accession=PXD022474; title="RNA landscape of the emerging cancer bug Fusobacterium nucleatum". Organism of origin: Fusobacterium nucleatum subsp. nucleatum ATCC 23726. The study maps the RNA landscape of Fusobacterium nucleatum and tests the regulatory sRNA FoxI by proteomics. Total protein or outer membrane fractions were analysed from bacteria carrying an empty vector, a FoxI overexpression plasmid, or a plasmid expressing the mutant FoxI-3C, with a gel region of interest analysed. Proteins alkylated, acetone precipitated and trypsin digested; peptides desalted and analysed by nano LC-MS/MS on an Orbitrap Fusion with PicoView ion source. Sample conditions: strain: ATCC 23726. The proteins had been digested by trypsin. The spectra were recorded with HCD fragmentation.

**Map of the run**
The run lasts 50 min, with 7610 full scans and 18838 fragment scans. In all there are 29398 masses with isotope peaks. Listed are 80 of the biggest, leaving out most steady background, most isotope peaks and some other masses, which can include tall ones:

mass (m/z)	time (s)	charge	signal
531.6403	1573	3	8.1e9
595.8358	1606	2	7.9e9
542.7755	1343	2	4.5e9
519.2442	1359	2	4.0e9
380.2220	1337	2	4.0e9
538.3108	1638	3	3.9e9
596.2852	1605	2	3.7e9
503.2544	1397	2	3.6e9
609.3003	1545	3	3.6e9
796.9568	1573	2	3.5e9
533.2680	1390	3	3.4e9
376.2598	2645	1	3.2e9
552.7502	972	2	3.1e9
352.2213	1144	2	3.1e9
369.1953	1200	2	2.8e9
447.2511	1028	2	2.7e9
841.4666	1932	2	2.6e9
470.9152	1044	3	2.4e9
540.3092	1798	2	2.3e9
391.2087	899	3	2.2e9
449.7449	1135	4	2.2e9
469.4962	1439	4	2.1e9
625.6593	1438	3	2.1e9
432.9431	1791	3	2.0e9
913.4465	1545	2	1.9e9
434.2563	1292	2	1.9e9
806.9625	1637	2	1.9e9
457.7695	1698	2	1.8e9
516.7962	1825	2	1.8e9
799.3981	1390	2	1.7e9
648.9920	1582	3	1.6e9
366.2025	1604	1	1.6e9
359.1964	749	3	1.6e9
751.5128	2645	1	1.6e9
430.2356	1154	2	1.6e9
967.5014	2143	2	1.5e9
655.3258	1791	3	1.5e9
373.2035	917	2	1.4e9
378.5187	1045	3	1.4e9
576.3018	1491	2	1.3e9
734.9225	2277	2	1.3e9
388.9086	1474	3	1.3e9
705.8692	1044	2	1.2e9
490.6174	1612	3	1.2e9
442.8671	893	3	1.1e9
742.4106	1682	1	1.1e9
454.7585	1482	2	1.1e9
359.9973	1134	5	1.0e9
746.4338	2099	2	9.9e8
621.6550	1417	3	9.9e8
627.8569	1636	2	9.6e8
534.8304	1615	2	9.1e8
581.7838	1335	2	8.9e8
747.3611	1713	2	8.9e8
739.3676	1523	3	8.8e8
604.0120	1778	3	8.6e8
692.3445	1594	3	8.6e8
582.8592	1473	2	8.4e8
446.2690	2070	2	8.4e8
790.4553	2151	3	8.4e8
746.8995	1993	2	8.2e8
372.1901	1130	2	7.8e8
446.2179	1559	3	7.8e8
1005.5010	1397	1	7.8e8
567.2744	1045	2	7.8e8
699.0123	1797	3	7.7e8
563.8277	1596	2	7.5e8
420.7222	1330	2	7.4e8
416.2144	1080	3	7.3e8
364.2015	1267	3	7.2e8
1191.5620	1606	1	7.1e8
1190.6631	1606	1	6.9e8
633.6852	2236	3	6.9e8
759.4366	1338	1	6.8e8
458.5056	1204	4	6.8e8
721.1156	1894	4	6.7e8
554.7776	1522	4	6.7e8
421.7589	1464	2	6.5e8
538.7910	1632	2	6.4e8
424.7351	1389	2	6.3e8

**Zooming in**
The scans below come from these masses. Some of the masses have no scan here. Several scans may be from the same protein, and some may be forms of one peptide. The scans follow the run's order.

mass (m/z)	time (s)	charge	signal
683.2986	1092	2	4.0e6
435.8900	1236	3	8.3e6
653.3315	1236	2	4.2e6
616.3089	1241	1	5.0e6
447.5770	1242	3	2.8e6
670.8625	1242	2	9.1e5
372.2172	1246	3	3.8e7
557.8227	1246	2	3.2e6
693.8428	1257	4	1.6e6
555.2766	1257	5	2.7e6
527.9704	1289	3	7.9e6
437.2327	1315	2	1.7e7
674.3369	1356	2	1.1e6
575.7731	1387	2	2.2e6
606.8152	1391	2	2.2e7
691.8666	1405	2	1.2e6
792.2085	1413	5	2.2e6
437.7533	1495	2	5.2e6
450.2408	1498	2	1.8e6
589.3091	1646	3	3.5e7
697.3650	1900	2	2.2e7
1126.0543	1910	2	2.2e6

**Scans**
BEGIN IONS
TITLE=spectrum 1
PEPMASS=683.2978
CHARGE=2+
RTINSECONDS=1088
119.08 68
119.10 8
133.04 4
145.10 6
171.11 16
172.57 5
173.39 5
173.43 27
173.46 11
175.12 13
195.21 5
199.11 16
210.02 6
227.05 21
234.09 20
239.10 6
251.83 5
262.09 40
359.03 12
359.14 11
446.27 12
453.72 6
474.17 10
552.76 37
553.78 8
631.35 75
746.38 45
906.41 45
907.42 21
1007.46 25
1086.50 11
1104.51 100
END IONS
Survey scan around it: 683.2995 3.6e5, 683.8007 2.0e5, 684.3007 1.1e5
Match: TC[Carbamidomethyl]PTC[Carbamidomethyl]N[Deamidated]GQGTIR (high, 99%)
Protein: Chaperone protein DnaJ (dnaJ, Q8RH03)
Fragment ions:
* 175.12 = y1+
* 446.27 = y4+
* 631.35 = y6+
* 746.38 = y7+
* 906.41 = y8+
* 1007.46 = y9+
* 1104.51 = y10+
* 552.76 = y10++
* 262.09 = b2+
* 359.14 = b3+
* 1086.50 = y10-H2O+
* 234.09 = a2+
* 171.11 = int PT-CO
* 199.11 = int PT
* 133.04 = immonium C(cam)

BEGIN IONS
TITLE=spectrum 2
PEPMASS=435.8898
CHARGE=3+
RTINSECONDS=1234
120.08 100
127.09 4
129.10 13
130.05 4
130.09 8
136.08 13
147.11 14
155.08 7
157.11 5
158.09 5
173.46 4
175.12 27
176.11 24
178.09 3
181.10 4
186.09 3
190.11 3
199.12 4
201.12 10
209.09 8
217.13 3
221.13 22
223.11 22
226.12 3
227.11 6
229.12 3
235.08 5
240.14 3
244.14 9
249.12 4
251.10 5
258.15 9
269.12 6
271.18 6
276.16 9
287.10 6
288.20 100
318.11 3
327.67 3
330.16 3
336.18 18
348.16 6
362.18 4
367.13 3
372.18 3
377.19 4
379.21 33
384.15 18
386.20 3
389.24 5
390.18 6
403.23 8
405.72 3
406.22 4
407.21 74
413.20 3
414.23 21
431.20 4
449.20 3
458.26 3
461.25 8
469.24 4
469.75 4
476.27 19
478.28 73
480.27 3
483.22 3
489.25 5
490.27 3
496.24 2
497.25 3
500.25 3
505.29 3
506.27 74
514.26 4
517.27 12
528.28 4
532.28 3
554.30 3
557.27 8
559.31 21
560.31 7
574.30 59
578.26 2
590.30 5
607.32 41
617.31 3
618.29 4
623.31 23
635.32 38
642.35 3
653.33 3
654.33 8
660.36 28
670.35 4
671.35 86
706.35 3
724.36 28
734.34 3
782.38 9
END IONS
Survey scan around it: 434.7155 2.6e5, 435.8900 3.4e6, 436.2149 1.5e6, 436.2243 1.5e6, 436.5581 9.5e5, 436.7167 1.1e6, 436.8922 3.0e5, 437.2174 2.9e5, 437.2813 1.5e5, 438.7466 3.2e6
Match: RSYVEPGNDLR (high, 99%)
Protein: Chaperone protein DnaJ (dnaJ, Q8RH03)
Fragment ions:
* 175.12 = y1+
* 288.20 = y2+
* 403.23 = y3+
* 517.27 = y4+
* 574.30 = y5+
* 671.35 = y6+
* 336.18 = y6++
* 244.14 = b2+
* 407.21 = b3+
* 506.27 = b4+
* 635.32 = b5+
* 157.11 = y1-H2O+
* 158.09 = y1-NH3+
* 271.18 = y2-NH3+
* 386.20 = y3-NH3+
* 500.25 = y4-NH3+
* 557.27 = y5-NH3+
* 653.33 = y6-H2O+
* 654.33 = y6-NH3+
* 327.67 = y6-NH3++
* 782.38 = y7-H2O+
* 227.11 = b2-NH3+
* 390.18 = b3-NH3+
* 489.25 = b4-NH3+
* 617.31 = b5-H2O+
* 618.29 = b5-NH3+
* 379.21 = a3+
* 478.28 = a4+
* 607.32 = a5+
* 127.09 = int PG-CO
* 155.08 = int PG
* 201.12 = int VE-CO
* 223.11 = int SY-CO
* 229.12 = int VE
* 251.10 = int SY
* 269.12 = int PGN
* 287.10 = int GND
* 384.15 = int PGND
* 136.08 = immonium Y

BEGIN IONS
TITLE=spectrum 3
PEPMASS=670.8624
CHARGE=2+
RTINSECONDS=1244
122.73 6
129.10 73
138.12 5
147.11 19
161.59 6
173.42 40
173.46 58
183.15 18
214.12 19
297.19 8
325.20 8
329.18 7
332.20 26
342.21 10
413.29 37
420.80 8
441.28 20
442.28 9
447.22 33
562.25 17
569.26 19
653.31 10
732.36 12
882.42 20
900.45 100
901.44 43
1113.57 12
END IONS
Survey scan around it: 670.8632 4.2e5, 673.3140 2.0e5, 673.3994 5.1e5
Match: KVNVPAGIDDGQK (high, 99%)
Protein: Chaperone protein DnaJ (dnaJ, Q8RH03)
Fragment ions:
* 147.11 = y1+
* 332.20 = y3+
* 447.22 = y4+
* 562.25 = y5+
* 732.36 = y7+
* 900.45 = y9+
* 1113.57 = y11+
* 342.21 = b3+
* 441.28 = b4+
* 129.10 = y1-H2O+
* 882.42 = y9-H2O+
* 413.29 = a4+
* 214.12 = int VN

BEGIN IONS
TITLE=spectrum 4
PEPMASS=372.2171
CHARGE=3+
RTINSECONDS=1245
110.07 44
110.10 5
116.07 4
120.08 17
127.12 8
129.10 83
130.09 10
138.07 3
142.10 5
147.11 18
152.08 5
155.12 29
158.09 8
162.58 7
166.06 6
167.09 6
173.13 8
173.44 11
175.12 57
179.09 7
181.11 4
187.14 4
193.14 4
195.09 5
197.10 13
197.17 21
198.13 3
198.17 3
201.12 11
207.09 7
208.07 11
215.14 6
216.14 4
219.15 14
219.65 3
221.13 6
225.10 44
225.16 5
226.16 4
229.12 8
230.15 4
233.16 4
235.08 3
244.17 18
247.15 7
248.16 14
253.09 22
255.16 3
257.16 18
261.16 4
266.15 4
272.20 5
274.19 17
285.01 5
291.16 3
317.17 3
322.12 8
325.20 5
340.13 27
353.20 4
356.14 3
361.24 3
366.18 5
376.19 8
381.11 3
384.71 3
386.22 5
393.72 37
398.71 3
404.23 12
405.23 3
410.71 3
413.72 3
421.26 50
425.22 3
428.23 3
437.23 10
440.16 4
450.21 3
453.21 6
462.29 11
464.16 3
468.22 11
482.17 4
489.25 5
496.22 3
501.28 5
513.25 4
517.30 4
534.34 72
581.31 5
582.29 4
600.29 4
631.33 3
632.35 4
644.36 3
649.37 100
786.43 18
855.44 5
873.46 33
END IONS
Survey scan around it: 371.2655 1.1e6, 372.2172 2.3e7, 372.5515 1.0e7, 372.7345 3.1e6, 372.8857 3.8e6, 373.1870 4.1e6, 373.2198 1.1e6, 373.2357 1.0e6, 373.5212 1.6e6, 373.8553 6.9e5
Match: IKSHDIFVR (high, 99%)
Protein: Chaperone protein DnaJ (dnaJ, Q8RH03)
Fragment ions:
* 175.12 = y1+
* 274.19 = y2+
* 421.26 = y3+
* 534.34 = y4+
* 649.37 = y5+
* 786.43 = y6+
* 393.72 = y6++
* 873.46 = y7+
* 437.23 = y7++
* 501.28 = y8++
* 581.31 = b5+
* 291.16 = b5++
* 158.09 = y1-NH3+
* 257.16 = y2-NH3+
* 404.23 = y3-NH3+
* 632.35 = y5-NH3+
* 384.71 = y6-H2O++
* 855.44 = y7-H2O+
* 428.23 = y7-H2O++
* 225.16 = b2-NH3+
* 197.10 = int SH-CO
* 201.12 = int DI-CO
* 207.09 = int SH-H2O
* 216.14 = int KS
* 219.15 = int FV-CO
* 225.10 = int SH
* 229.12 = int DI
* 247.15 = int FV
* 253.09 = int HD
* 261.16 = int IF
* 322.12 = int SHD-H2O
* 340.13 = int SHD
* 353.20 = int KSH
* 366.18 = int HDI
* 376.19 = int DIF
* 453.21 = int SHDI
* 468.22 = int KSHD
* 513.25 = int HDIF
* 110.07 = immonium H
* 120.08 = immonium F

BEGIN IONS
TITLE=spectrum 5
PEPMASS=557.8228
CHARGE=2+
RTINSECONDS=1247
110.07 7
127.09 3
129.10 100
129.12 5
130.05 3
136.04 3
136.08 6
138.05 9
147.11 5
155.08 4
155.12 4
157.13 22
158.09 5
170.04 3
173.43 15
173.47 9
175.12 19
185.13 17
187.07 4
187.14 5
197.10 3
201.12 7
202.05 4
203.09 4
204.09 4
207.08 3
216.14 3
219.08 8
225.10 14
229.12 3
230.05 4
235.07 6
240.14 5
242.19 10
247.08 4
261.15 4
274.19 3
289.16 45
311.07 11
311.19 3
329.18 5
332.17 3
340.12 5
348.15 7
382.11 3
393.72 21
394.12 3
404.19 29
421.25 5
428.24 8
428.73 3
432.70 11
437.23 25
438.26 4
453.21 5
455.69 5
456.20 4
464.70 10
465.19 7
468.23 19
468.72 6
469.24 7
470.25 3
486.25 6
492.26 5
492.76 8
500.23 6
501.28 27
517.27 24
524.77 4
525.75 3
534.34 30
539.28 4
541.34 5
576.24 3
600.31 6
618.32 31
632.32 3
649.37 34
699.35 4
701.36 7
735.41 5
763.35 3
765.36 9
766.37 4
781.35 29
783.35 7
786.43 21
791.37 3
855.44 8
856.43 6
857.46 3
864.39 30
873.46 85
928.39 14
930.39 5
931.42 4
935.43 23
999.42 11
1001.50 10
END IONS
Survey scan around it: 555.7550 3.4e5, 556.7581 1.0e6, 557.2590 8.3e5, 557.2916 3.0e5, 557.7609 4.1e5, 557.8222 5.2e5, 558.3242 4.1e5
The same neutral mass as scan 4, in a different charge state and at about the same time. Recurring here: scan 4's y3+, y4+, y5+, y6+, y6++, y7+, y7++ and y8++.
Match: IKSHDIFVR (high, 99%)
Protein: Chaperone protein DnaJ (dnaJ, Q8RH03)
Fragment ions:
* 175.12 = y1+
* 274.19 = y2+
* 421.25 = y3+
* 534.34 = y4+
* 649.37 = y5+
* 786.43 = y6+
* 393.72 = y6++
* 873.46 = y7+
* 437.23 = y7++
* 501.28 = y8++
* 242.19 = b2+
* 158.09 = y1-NH3+
* 855.44 = y7-H2O+
* 856.43 = y7-NH3+
* 428.73 = y7-NH3++
* 492.76 = y8-NH3++
* 340.12 = int SHD
* 453.21 = int SHDI
* 110.07 = immonium H

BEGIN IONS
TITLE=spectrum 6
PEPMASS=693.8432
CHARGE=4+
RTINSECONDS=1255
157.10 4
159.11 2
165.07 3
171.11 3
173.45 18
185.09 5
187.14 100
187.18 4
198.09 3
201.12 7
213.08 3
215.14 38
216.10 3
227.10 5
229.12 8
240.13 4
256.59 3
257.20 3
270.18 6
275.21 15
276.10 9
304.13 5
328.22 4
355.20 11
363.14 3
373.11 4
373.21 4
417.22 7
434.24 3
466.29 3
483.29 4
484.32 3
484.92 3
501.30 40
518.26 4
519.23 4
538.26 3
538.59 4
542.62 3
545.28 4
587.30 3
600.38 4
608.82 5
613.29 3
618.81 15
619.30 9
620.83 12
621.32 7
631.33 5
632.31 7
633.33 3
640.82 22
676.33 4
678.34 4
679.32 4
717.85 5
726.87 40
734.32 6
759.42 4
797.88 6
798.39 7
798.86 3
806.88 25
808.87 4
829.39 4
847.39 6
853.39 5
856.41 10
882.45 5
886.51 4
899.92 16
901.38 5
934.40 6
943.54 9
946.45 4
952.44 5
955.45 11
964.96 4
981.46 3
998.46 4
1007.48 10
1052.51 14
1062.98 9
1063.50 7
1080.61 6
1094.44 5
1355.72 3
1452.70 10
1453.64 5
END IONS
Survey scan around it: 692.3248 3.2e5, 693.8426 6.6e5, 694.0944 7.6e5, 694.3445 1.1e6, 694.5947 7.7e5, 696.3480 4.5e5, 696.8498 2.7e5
Match: TILGVM[Oxidation]QSQSVC[Carbamidomethyl]PDC[Carbamidomethyl]HGTGKVPEKK (high, 99%)
Protein: Chaperone protein DnaJ (dnaJ, Q8RH03)
Fragment ions:
* 275.21 = y2+
* 501.30 = y4+
* 600.38 = y5+
* 943.54 = y9+
* 1080.61 = y10+
* 620.83 = y11++
* 678.34 = y12++
* 1452.70 = y13+
* 726.87 = y13++
* 484.92 = y13+++
* 806.88 = y14++
* 538.26 = y14+++
* 856.41 = y15++
* 899.92 = y16++
* 1007.48 = y18++
* 215.14 = b2+
* 328.22 = b3+
* 484.32 = b5+
* 759.42 = b7+
* 257.20 = y2-H2O+
* 483.29 = y4-H2O+
* 717.85 = y13-H2O++
* 797.88 = y14-H2O++
* 955.45 = y17-NH3++
* 998.46 = y18-H2O++
* 1062.98 = y19-NH3++
* 187.14 = a2+
* 157.10 = int GV
* 171.11 = int LG
* 198.09 = int QS-H2O
* 216.10 = int QS
* 227.10 = int PE
* 270.18 = int LGV
* 276.10 = int M[Oxidation]Q
* 304.13 = int GVM[Oxidation]
* 355.20 = int PEK
* 363.14 = int M[Oxidation]QS
* 417.22 = int LGVM[Oxidation]
* 538.59 = y14+++ isotope

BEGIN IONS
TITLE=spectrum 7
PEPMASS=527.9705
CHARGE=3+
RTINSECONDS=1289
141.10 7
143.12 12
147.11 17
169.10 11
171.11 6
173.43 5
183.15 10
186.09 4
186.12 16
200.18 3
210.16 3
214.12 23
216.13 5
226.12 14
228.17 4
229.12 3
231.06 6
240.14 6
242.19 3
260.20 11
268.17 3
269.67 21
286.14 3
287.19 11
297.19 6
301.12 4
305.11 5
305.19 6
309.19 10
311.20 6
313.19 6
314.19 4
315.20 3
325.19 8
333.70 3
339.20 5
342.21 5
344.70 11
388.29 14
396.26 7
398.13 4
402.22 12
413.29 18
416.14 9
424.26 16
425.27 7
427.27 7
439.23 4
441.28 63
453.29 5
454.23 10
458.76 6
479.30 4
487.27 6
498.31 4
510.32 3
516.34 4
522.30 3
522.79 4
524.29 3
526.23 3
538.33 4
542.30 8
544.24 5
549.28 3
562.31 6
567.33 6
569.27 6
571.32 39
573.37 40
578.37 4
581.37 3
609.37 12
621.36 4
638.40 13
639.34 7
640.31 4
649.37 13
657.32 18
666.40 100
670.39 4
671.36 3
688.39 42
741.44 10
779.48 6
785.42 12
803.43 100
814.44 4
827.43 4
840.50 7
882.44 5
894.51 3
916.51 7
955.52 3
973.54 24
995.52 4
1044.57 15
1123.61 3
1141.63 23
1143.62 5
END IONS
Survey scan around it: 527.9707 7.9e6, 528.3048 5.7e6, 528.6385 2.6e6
Relative to scan 3, this peptide measures about 241.18 Da heavier. Shared peaks include that scan's b3+, b4+ and y1+. Moved by the same mass: scan 3's y3+ to 573.37 (y5+ here), y4+ to 688.39 (y6+ here), y5+ to 803.43 (y7+ here), y7+ to 973.54 (y9+ here), y9+ to 1141.63 (y11+ here).
Match: KVNVPAGIDDGQKLK (high, 99%)
Protein: Chaperone protein DnaJ (dnaJ, Q8RH03)
Fragment ions:
* 147.11 = y1+
* 260.20 = y2+
* 388.29 = y3+
* 516.34 = y4+
* 573.37 = y5+
* 287.19 = y5++
* 688.39 = y6+
* 344.70 = y6++
* 803.43 = y7+
* 402.22 = y7++
* 916.51 = y8+
* 458.76 = y8++
* 973.54 = y9+
* 487.27 = y9++
* 1044.57 = y10+
* 522.79 = y10++
* 1141.63 = y11+
* 571.32 = y11++
* 228.17 = b2+
* 342.21 = b3+
* 441.28 = b4+
* 538.33 = b5+
* 269.67 = b5++
* 609.37 = b6+
* 305.19 = b6++
* 666.40 = b7+
* 333.70 = b7++
* 779.48 = b8+
* 894.51 = b9+
* 242.19 = y2-H2O+
* 670.39 = y6-H2O+
* 785.42 = y7-H2O+
* 955.52 = y9-H2O+
* 1123.61 = y11-H2O+
* 562.31 = y11-H2O++
* 210.16 = b2-H2O+
* 325.19 = b3-NH3+
* 424.26 = b4-NH3+
* 649.37 = b7-NH3+
* 200.18 = a2+
* 413.29 = a4+
* 581.37 = a6+
* 638.40 = a7+
* 522.30 = precursor-NH3+++
* 141.10 = int PA-CO
* 143.12 = int GI-CO
* 169.10 = int PA
* 171.11 = int GI
* 186.09 = int GQ
* 186.12 = int VN-CO
* 214.12 = int VN
* 226.12 = int PAG
* 229.12 = int ID
* 231.06 = int DD
* 268.17 = int VPA
* 286.14 = int GID
* 301.12 = int DGQ
* 313.19 = int VNV
* 416.14 = int DDGQ
* 427.27 = int GQKL
* 454.23 = int PAGID

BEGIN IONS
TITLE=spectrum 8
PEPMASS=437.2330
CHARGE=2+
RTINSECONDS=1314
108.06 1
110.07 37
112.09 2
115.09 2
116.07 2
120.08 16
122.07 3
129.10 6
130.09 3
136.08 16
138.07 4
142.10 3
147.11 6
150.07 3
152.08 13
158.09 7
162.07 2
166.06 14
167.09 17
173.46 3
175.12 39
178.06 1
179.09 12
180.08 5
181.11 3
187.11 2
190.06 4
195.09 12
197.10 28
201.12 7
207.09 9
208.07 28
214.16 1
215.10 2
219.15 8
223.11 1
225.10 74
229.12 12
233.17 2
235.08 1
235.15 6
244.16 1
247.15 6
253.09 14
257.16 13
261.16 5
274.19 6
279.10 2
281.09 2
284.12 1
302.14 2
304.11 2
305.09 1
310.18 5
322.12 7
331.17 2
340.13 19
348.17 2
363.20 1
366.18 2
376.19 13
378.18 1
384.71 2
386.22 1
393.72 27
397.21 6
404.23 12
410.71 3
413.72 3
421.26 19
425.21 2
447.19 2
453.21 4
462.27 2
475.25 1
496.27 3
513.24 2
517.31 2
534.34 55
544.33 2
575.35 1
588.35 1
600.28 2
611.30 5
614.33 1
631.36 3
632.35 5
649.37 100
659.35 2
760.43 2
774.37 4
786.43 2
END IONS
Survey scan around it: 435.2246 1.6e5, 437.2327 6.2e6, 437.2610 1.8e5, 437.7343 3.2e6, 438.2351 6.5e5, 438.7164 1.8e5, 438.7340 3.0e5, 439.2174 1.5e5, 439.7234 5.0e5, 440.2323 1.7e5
Compared with scan 4, this peptide measures about 241.18 Da lighter. Recurring here: scan 4's y1+, y2+, y3+, y4+, y5+, y6+ and y6++. Moved by the same mass: scan 4's b5+ to 340.13 (b3+ here).
Match: SHDIFVR (high, 99%)
Protein: Chaperone protein DnaJ (dnaJ, Q8RH03)
Fragment ions:
* 175.12 = y1+
* 274.19 = y2+
* 421.26 = y3+
* 534.34 = y4+
* 649.37 = y5+
* 786.43 = y6+
* 393.72 = y6++
* 225.10 = b2+
* 340.13 = b3+
* 453.21 = b4+
* 600.28 = b5+
* 158.09 = y1-NH3+
* 257.16 = y2-NH3+
* 404.23 = y3-NH3+
* 517.31 = y4-NH3+
* 631.36 = y5-H2O+
* 632.35 = y5-NH3+
* 384.71 = y6-H2O++
* 207.09 = b2-H2O+
* 322.12 = b3-H2O+
* 197.10 = a2+
* 425.21 = a4+
* 201.12 = int DI-CO
* 219.15 = int FV-CO
* 229.12 = int DI
* 233.17 = int IF-CO
* 247.15 = int FV
* 253.09 = int HD
* 261.16 = int IF
* 366.18 = int HDI
* 376.19 = int DIF
* 475.25 = int DIFV
* 513.24 = int HDIF
* 110.07 = immonium H
* 112.09 = immonium R-NH3
* 120.08 = immonium F

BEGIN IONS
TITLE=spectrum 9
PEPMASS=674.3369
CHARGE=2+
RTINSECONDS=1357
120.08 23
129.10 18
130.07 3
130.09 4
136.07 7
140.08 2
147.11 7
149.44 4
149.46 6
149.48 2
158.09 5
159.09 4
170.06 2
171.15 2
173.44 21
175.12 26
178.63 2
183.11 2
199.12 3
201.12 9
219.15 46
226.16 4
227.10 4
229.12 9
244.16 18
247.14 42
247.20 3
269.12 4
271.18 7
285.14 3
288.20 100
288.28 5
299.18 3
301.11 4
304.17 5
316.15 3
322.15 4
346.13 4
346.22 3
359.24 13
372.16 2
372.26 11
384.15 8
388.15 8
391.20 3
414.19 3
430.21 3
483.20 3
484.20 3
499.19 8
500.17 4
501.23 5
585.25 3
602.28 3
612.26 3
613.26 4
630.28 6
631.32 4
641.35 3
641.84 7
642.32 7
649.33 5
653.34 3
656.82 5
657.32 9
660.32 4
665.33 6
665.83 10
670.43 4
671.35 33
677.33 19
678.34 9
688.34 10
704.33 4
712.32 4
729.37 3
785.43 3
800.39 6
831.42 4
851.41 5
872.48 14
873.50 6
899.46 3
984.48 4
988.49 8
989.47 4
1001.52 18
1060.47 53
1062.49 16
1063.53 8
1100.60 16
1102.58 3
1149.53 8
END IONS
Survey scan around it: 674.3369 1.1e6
Compared with scan 2, the neutral mass is about 42.01 Da heavier. Shared peaks include that scan's y1+, y2+ and y6+. Shifted by that mass: that scan's b5+ to 677.33.
Match: [Acetyl]-RSYVEPGNDLR (medium, 70%)
Protein: Chaperone protein DnaJ (dnaJ, Q8RH03), if the peptide is right
Fragment ions:
* 175.12 = y1+
* 288.20 = y2+
* 671.35 = y6+
* 800.39 = y7+
* 899.46 = y8+
* 1149.53 = y10+
* 199.12 = b1+
* 677.33 = b5+
* 1060.47 = b9+
* 158.09 = y1-NH3+
* 271.18 = y2-NH3+
* 653.34 = y6-H2O+
* 269.12 = b2-NH3+
* 649.33 = a5+
* 665.33 = precursor-H2O++
* 665.83 = precursor-NH3++
* 384.15 = int PGND
* 136.07 = immonium Y

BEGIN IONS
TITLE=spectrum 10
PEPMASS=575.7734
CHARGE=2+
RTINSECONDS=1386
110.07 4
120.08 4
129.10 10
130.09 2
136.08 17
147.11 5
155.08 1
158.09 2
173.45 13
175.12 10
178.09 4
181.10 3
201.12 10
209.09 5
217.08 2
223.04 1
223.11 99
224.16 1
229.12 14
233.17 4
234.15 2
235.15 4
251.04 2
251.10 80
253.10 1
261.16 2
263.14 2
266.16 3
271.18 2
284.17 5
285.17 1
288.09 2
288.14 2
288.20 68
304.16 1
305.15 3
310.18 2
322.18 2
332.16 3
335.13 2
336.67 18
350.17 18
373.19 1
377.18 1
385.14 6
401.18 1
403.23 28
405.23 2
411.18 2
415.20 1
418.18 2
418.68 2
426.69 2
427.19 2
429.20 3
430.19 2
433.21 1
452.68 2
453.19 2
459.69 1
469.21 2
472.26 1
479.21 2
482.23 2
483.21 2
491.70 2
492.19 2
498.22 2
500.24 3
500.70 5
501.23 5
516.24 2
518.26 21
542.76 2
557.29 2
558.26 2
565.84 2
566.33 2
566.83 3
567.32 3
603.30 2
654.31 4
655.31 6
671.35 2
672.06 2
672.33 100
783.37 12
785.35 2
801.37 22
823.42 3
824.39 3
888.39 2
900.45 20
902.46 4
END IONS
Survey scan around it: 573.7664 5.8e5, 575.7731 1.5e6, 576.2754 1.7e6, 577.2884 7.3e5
Compared with scan 2, this peptide measures about 155.12 Da lighter. Recurring here: that scan's y1+, y2+ and y3+.
Match: SYVEPGN[Deamidated]DLR (high, 99%)
Protein: Chaperone protein DnaJ (dnaJ, Q8RH03)
Fragment ions:
* 175.12 = y1+
* 288.20 = y2+
* 403.23 = y3+
* 518.26 = y4+
* 288.14 = y5++
* 672.33 = y6+
* 336.67 = y6++
* 801.37 = y7+
* 900.45 = y8+
* 251.10 = b2+
* 350.17 = b3+
* 479.21 = b4+
* 158.09 = y1-NH3+
* 271.18 = y2-NH3+
* 500.24 = y4-H2O+
* 501.23 = y4-NH3+
* 655.31 = y6-NH3+
* 783.37 = y7-H2O+
* 332.16 = b3-H2O+
* 558.26 = b5-H2O+
* 223.11 = a2+
* 155.08 = int PG
* 201.12 = int VE-CO
* 229.12 = int VE
* 235.15 = int YV-CO
* 263.14 = int YV
* 385.14 = int PGN[Deamidated]D
* 498.22 = int PGN[Deamidated]DL
* 136.08 = immonium Y

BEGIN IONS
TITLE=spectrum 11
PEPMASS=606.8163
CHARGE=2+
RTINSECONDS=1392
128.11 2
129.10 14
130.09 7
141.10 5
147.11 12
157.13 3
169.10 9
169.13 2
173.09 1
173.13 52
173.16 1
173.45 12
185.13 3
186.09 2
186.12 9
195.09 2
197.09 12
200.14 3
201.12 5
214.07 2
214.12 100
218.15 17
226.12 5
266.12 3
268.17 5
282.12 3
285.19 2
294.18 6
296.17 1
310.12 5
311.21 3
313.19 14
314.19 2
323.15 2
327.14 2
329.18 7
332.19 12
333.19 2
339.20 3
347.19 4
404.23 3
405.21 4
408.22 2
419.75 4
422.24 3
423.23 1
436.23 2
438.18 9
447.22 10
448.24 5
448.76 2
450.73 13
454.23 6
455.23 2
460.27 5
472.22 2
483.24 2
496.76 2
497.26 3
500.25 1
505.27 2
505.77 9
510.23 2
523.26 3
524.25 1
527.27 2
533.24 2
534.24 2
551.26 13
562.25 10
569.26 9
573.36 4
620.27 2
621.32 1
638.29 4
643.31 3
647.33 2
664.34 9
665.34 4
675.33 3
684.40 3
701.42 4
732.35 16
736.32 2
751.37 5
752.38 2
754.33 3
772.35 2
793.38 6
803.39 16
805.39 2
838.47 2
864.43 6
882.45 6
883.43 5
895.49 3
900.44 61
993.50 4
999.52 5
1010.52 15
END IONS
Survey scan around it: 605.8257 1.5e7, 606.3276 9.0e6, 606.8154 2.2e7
Against scan 3, the neutral mass is about 128.09 Da lighter. The peaks in common include scan 3's y1+, y3+, y4+, y5+, y7+ and y9+. Shifted by that mass: that scan's b3+ to 214.12 (b2+ here), b4+ to 313.19 (b3+ here).
Match: VNVPAGIDDGQK (high, 99%)
Protein: Chaperone protein DnaJ (dnaJ, Q8RH03)
Fragment ions:
* 147.11 = y1+
* 332.19 = y3+
* 447.22 = y4+
* 562.25 = y5+
* 675.33 = y6+
* 732.35 = y7+
* 803.39 = y8+
* 900.44 = y9+
* 450.73 = y9++
* 999.52 = y10+
* 500.25 = y10++
* 214.12 = b2+
* 313.19 = b3+
* 129.10 = y1-H2O+
* 130.09 = y1-NH3+
* 882.45 = y9-H2O+
* 197.09 = b2-NH3+
* 296.17 = b3-NH3+
* 186.12 = a2+
* 285.19 = a3+
* 141.10 = int PA-CO
* 169.10 = int PA
* 226.12 = int PAG
* 268.17 = int VPA
* 454.23 = int PAGID
* 569.26 = int PAGIDD

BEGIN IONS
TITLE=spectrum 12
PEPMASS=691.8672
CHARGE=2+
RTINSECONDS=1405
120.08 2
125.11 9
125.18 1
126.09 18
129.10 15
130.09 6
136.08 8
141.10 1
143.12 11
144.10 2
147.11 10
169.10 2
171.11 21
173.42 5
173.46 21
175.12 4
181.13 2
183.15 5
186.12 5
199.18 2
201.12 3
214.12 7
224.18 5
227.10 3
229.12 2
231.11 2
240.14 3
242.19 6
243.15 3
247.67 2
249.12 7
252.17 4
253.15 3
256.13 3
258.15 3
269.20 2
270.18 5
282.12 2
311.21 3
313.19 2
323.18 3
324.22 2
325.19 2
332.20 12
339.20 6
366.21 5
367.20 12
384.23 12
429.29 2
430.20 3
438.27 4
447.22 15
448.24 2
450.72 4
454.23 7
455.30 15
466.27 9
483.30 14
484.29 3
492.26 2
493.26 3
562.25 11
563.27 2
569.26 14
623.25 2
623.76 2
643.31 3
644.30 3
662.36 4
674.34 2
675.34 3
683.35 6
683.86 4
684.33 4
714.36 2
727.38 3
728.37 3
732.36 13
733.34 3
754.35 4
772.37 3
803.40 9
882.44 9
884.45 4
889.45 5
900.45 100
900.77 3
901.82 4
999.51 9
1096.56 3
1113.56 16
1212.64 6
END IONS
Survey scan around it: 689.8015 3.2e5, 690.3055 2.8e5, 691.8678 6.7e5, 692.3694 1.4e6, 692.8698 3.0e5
Against scan 3, this peptide measures about 42.01 Da heavier. Shared peaks include scan 3's y1+, y3+, y4+, y5+, y7+, y9+ and y11+. Shifted by that mass: that scan's b3+ to 384.23, b4+ to 483.30.
Match: [Acetyl]-KVNVPAGIDDGQK (medium, 75%); alternatively K[Acetyl]VNVPAGIDDGQK (very low, 15%)
The site of the modification is ambiguous.
Protein: Chaperone protein DnaJ (dnaJ, Q8RH03)
Fragment ions (first sequence):
* 147.11 = y1+
* 332.20 = y3+
* 447.22 = y4+
* 562.25 = y5+
* 675.34 = y6+
* 732.36 = y7+
* 803.40 = y8+
* 900.45 = y9+
* 450.72 = y9++
* 999.51 = y10+
* 1113.56 = y11+
* 1212.64 = y12+
* 171.11 = b1+
* 270.18 = b2+
* 384.23 = b3+
* 483.30 = b4+
* 129.10 = y1-H2O+
* 130.09 = y1-NH3+
* 258.15 = y2-NH3+
* 430.20 = y4-NH3+
* 882.44 = y9-H2O+
* 252.17 = b2-H2O+
* 366.21 = b3-H2O+
* 367.20 = b3-NH3+
* 466.27 = b4-NH3+
* 143.12 = a1+
* 242.19 = a2+
* 455.30 = a4+
* 141.10 = int PA-CO
* 169.10 = int PA
* 186.12 = int VN-CO
* 214.12 = int VN
* 339.20 = int PAGI
* 454.23 = int PAGID
* 569.26 = int PAGIDD

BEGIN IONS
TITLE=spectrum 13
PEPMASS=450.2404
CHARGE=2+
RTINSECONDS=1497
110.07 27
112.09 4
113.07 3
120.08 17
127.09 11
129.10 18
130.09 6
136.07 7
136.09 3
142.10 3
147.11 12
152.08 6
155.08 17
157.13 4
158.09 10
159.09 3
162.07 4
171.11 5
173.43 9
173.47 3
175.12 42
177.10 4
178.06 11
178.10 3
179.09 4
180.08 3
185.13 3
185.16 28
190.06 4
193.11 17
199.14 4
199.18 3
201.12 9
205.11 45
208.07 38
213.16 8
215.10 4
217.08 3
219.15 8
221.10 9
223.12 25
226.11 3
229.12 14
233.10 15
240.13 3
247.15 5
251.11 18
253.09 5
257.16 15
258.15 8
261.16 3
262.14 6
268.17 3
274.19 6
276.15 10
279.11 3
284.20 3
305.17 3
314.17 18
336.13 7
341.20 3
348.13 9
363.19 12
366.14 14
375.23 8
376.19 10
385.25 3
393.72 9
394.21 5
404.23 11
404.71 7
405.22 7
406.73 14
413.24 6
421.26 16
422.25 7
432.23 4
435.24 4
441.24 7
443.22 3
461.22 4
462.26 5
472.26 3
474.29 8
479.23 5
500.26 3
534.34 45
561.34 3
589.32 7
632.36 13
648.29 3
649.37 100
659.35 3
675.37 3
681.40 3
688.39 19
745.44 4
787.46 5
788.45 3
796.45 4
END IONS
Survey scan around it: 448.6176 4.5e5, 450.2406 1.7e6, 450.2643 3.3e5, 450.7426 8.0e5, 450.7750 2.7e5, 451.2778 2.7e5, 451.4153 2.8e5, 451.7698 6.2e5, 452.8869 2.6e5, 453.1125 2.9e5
Relative to scan 8, the neutral mass is about 26.01 Da heavier. Shared peaks include scan 8's y1+, y2+, y3+, y4+, y5+ and y6++. Moved by the same mass: scan 8's b2+ to 251.11, b3+ to 366.14, b4+ to 479.23.
Match: [Delta:H(2)C(2)]-SHDIFVR (fairly high, 90%)
Protein: Chaperone protein DnaJ (dnaJ, Q8RH03)
Fragment ions:
* 175.12 = y1+
* 274.19 = y2+
* 421.26 = y3+
* 534.34 = y4+
* 649.37 = y5+
* 393.72 = y6++
* 251.11 = b2+
* 366.14 = b3+
* 479.23 = b4+
* 363.19 = b6++
* 158.09 = y1-NH3+
* 257.16 = y2-NH3+
* 404.23 = y3-NH3+
* 233.10 = b2-H2O+
* 348.13 = b3-H2O+
* 461.22 = b4-H2O+
* 223.12 = a2+
* 441.24 = precursor-H2O++
* 201.12 = int DI-CO
* 219.15 = int FV-CO
* 229.12 = int DI
* 247.15 = int FV
* 253.09 = int HD
* 261.16 = int IF
* 376.19 = int DIF
* 110.07 = immonium H
* 112.09 = immonium R-NH3
* 120.08 = immonium F

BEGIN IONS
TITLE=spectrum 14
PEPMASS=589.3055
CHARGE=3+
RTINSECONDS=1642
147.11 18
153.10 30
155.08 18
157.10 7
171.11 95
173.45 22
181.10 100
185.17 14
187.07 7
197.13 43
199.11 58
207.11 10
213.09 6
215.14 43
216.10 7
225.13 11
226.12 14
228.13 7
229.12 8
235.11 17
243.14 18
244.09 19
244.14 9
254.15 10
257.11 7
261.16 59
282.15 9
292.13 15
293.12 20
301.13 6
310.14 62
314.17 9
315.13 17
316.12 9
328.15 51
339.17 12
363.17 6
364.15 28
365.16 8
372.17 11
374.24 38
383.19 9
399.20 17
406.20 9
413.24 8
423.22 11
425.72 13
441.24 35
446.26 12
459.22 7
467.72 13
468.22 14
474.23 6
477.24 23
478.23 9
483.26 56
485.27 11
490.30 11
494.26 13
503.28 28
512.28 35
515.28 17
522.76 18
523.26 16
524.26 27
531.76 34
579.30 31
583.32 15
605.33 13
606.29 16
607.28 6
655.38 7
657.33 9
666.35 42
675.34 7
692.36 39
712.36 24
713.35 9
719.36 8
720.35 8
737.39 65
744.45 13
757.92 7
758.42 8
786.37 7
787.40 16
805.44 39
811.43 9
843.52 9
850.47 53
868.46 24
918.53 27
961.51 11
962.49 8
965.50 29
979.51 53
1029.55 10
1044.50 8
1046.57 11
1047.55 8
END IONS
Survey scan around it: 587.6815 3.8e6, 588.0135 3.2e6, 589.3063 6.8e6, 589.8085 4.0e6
Match: EINEAYQILSDSQKK (fairly high, 90%)
Protein: Chaperone protein DnaJ (dnaJ, Q8RH03)
Fragment ions:
* 147.11 = y1+
* 490.30 = y4+
* 605.33 = y5+
* 692.36 = y6+
* 805.44 = y7+
* 918.53 = y8+
* 243.14 = b2+
* 675.34 = y6-NH3+
* 1029.55 = y9-NH3+
* 225.13 = b2-H2O+
* 215.14 = a2+

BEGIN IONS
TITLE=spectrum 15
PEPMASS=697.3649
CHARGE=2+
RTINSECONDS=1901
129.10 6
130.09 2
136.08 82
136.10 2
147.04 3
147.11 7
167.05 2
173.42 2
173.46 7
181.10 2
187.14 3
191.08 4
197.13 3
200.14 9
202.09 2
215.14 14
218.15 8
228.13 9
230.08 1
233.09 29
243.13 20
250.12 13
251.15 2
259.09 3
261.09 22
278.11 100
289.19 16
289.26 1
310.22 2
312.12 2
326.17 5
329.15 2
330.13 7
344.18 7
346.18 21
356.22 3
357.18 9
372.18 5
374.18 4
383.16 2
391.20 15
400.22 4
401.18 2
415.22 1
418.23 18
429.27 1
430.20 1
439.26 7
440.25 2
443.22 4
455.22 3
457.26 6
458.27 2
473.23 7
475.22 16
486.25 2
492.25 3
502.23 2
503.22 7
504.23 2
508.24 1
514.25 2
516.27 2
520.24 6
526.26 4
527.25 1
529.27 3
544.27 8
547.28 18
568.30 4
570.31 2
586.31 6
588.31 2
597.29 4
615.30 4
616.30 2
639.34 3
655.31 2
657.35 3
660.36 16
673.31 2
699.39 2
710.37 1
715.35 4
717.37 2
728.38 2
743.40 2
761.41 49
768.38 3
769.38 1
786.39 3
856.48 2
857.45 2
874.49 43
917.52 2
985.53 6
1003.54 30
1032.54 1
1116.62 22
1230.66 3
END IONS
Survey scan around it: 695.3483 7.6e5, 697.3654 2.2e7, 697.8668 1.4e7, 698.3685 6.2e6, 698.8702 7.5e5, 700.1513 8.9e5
Match: YNLEITLEEAAK (high, 99%)
Protein: Chaperone protein DnaJ (dnaJ, Q8RH03)
Fragment ions:
* 147.11 = y1+
* 218.15 = y2+
* 289.19 = y3+
* 418.23 = y4+
* 547.28 = y5+
* 660.36 = y6+
* 761.41 = y7+
* 874.49 = y8+
* 1003.54 = y9+
* 1116.62 = y10+
* 1230.66 = y11+
* 278.11 = b2+
* 391.20 = b3+
* 520.24 = b4+
* 129.10 = y1-H2O+
* 130.09 = y1-NH3+
* 200.14 = y2-H2O+
* 400.22 = y4-H2O+
* 529.27 = y5-H2O+
* 743.40 = y7-H2O+
* 856.48 = y8-H2O+
* 985.53 = y9-H2O+
* 261.09 = b2-NH3+
* 374.18 = b3-NH3+
* 502.23 = b4-H2O+
* 503.22 = b4-NH3+
* 616.30 = b5-NH3+
* 250.12 = a2+
* 492.25 = a4+
* 187.14 = int IT-CO
* 197.13 = int IT-H2O
* 215.14 = int IT
* 228.13 = int NL
* 243.13 = int LE
* 259.09 = int EE
* 312.12 = int EEA-H2O
* 326.17 = int EIT-H2O
* 330.13 = int EEA
* 344.18 = int EIT
* 356.22 = int LEI
* 357.18 = int NLE
* 372.18 = int LEE
* 443.22 = int LEEA
* 473.23 = int TLEE
* 136.08 = immonium Y

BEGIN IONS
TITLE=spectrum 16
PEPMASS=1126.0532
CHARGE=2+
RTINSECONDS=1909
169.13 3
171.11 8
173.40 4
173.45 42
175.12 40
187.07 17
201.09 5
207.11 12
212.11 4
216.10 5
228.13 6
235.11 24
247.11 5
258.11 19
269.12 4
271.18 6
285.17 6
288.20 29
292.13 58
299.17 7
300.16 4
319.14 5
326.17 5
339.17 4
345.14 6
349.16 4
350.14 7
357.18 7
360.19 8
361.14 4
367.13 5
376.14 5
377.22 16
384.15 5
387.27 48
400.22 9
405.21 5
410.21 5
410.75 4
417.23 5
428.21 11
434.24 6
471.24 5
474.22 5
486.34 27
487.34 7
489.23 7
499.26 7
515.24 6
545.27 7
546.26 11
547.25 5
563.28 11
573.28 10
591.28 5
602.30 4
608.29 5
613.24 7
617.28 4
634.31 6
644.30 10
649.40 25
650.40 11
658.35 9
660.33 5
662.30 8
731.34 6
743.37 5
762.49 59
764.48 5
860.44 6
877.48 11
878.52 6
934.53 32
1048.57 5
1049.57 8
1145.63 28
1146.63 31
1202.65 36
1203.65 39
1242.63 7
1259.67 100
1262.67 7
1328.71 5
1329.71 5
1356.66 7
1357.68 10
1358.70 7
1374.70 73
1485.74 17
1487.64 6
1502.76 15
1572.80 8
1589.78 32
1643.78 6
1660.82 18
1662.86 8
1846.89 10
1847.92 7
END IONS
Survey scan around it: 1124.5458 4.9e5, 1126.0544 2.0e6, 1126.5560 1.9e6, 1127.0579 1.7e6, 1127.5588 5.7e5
Match: YAGLGEASQN[Deamidated]GGPNGDLYVVIR (high, 99%)
Protein: Chaperone protein DnaJ (dnaJ, Q8RH03)
Fragment ions:
* 175.12 = y1+
* 288.20 = y2+
* 387.27 = y3+
* 486.34 = y4+
* 649.40 = y5+
* 762.49 = y6+
* 934.53 = y8+
* 1048.57 = y9+
* 1145.63 = y10+
* 1202.65 = y11+
* 1259.67 = y12+
* 1374.70 = y13+
* 1502.76 = y14+
* 1589.78 = y15+
* 1660.82 = y16+
* 1846.89 = y18+
* 235.11 = b2+
* 292.13 = b3+
* 405.21 = b4+
* 591.28 = b6+
* 271.18 = y2-NH3+
* 1242.63 = y12-NH3+
* 1357.68 = y13-NH3+
* 1485.74 = y14-NH3+
* 743.37 = y14-NH3++
* 1643.78 = y16-NH3+
* 573.28 = b6-H2O+
* 644.30 = b7-H2O+
* 731.34 = b8-H2O+
* 207.11 = a2+
* 377.22 = a4+
* 563.28 = a6+
* 171.11 = int GL
* 187.07 = int GE
* 201.09 = int EA
* 216.10 = int SQ
* 228.13 = int GLG
* 258.11 = int GEA
* 269.12 = int GPN
* 300.16 = int LGE
* 345.14 = int GEAS
* 357.18 = int GLGE
* 384.15 = int PNGD
* 1146.63 = y10+ isotope
* 1203.65 = y11+ isotope

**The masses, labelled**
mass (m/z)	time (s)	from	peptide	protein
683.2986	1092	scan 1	TC[Carbamidomethyl]PTC[Carbamidomethyl]N[Deamidated]GQGTIR	dnaJ
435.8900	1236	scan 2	RSYVEPGNDLR	dnaJ
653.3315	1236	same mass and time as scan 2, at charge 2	RSYVEPGNDLR	dnaJ
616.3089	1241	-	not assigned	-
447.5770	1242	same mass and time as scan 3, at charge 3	KVNVPAGIDDGQK	dnaJ
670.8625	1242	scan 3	KVNVPAGIDDGQK	dnaJ
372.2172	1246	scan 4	IKSHDIFVR	dnaJ
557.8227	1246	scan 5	IKSHDIFVR	dnaJ
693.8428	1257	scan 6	TILGVM[Oxidation]QSQSVC[Carbamidomethyl]PDC[Carbamidomethyl]HGTGKVPEKK	dnaJ
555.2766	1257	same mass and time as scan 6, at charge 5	TILGVM[Oxidation]QSQSVC[Carbamidomethyl]PDC[Carbamidomethyl]HGTGKVPEKK	dnaJ
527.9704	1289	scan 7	KVNVPAGIDDGQKLK	dnaJ
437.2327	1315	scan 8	SHDIFVR	dnaJ
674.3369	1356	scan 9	[Acetyl]-RSYVEPGNDLR (uncertain)	dnaJ, if the peptide is right
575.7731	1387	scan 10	SYVEPGN[Deamidated]DLR	dnaJ
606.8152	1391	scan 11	VNVPAGIDDGQK	dnaJ
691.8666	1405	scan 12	[Acetyl]-KVNVPAGIDDGQK (site uncertain)	dnaJ
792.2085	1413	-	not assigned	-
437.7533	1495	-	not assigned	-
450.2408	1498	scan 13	[Delta:H(2)C(2)]-SHDIFVR	dnaJ
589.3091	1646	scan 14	EINEAYQILSDSQKK	dnaJ
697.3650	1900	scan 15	YNLEITLEEAAK	dnaJ
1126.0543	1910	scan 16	YAGLGEASQN[Deamidated]GGPNGDLYVVIR	dnaJ

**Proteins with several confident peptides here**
- Scans 1, 2, 3, 4, 5, 6, 7, 8, 10, 11, 12, 13, 14, 15 and 16: 12 peptides of Chaperone protein DnaJ (dnaJ, Q8RH03). These scans cover residues 54-68, 125-147, 176-187, 192-216 and 233-278 of its 392 residues. Scan 9 may belong here too.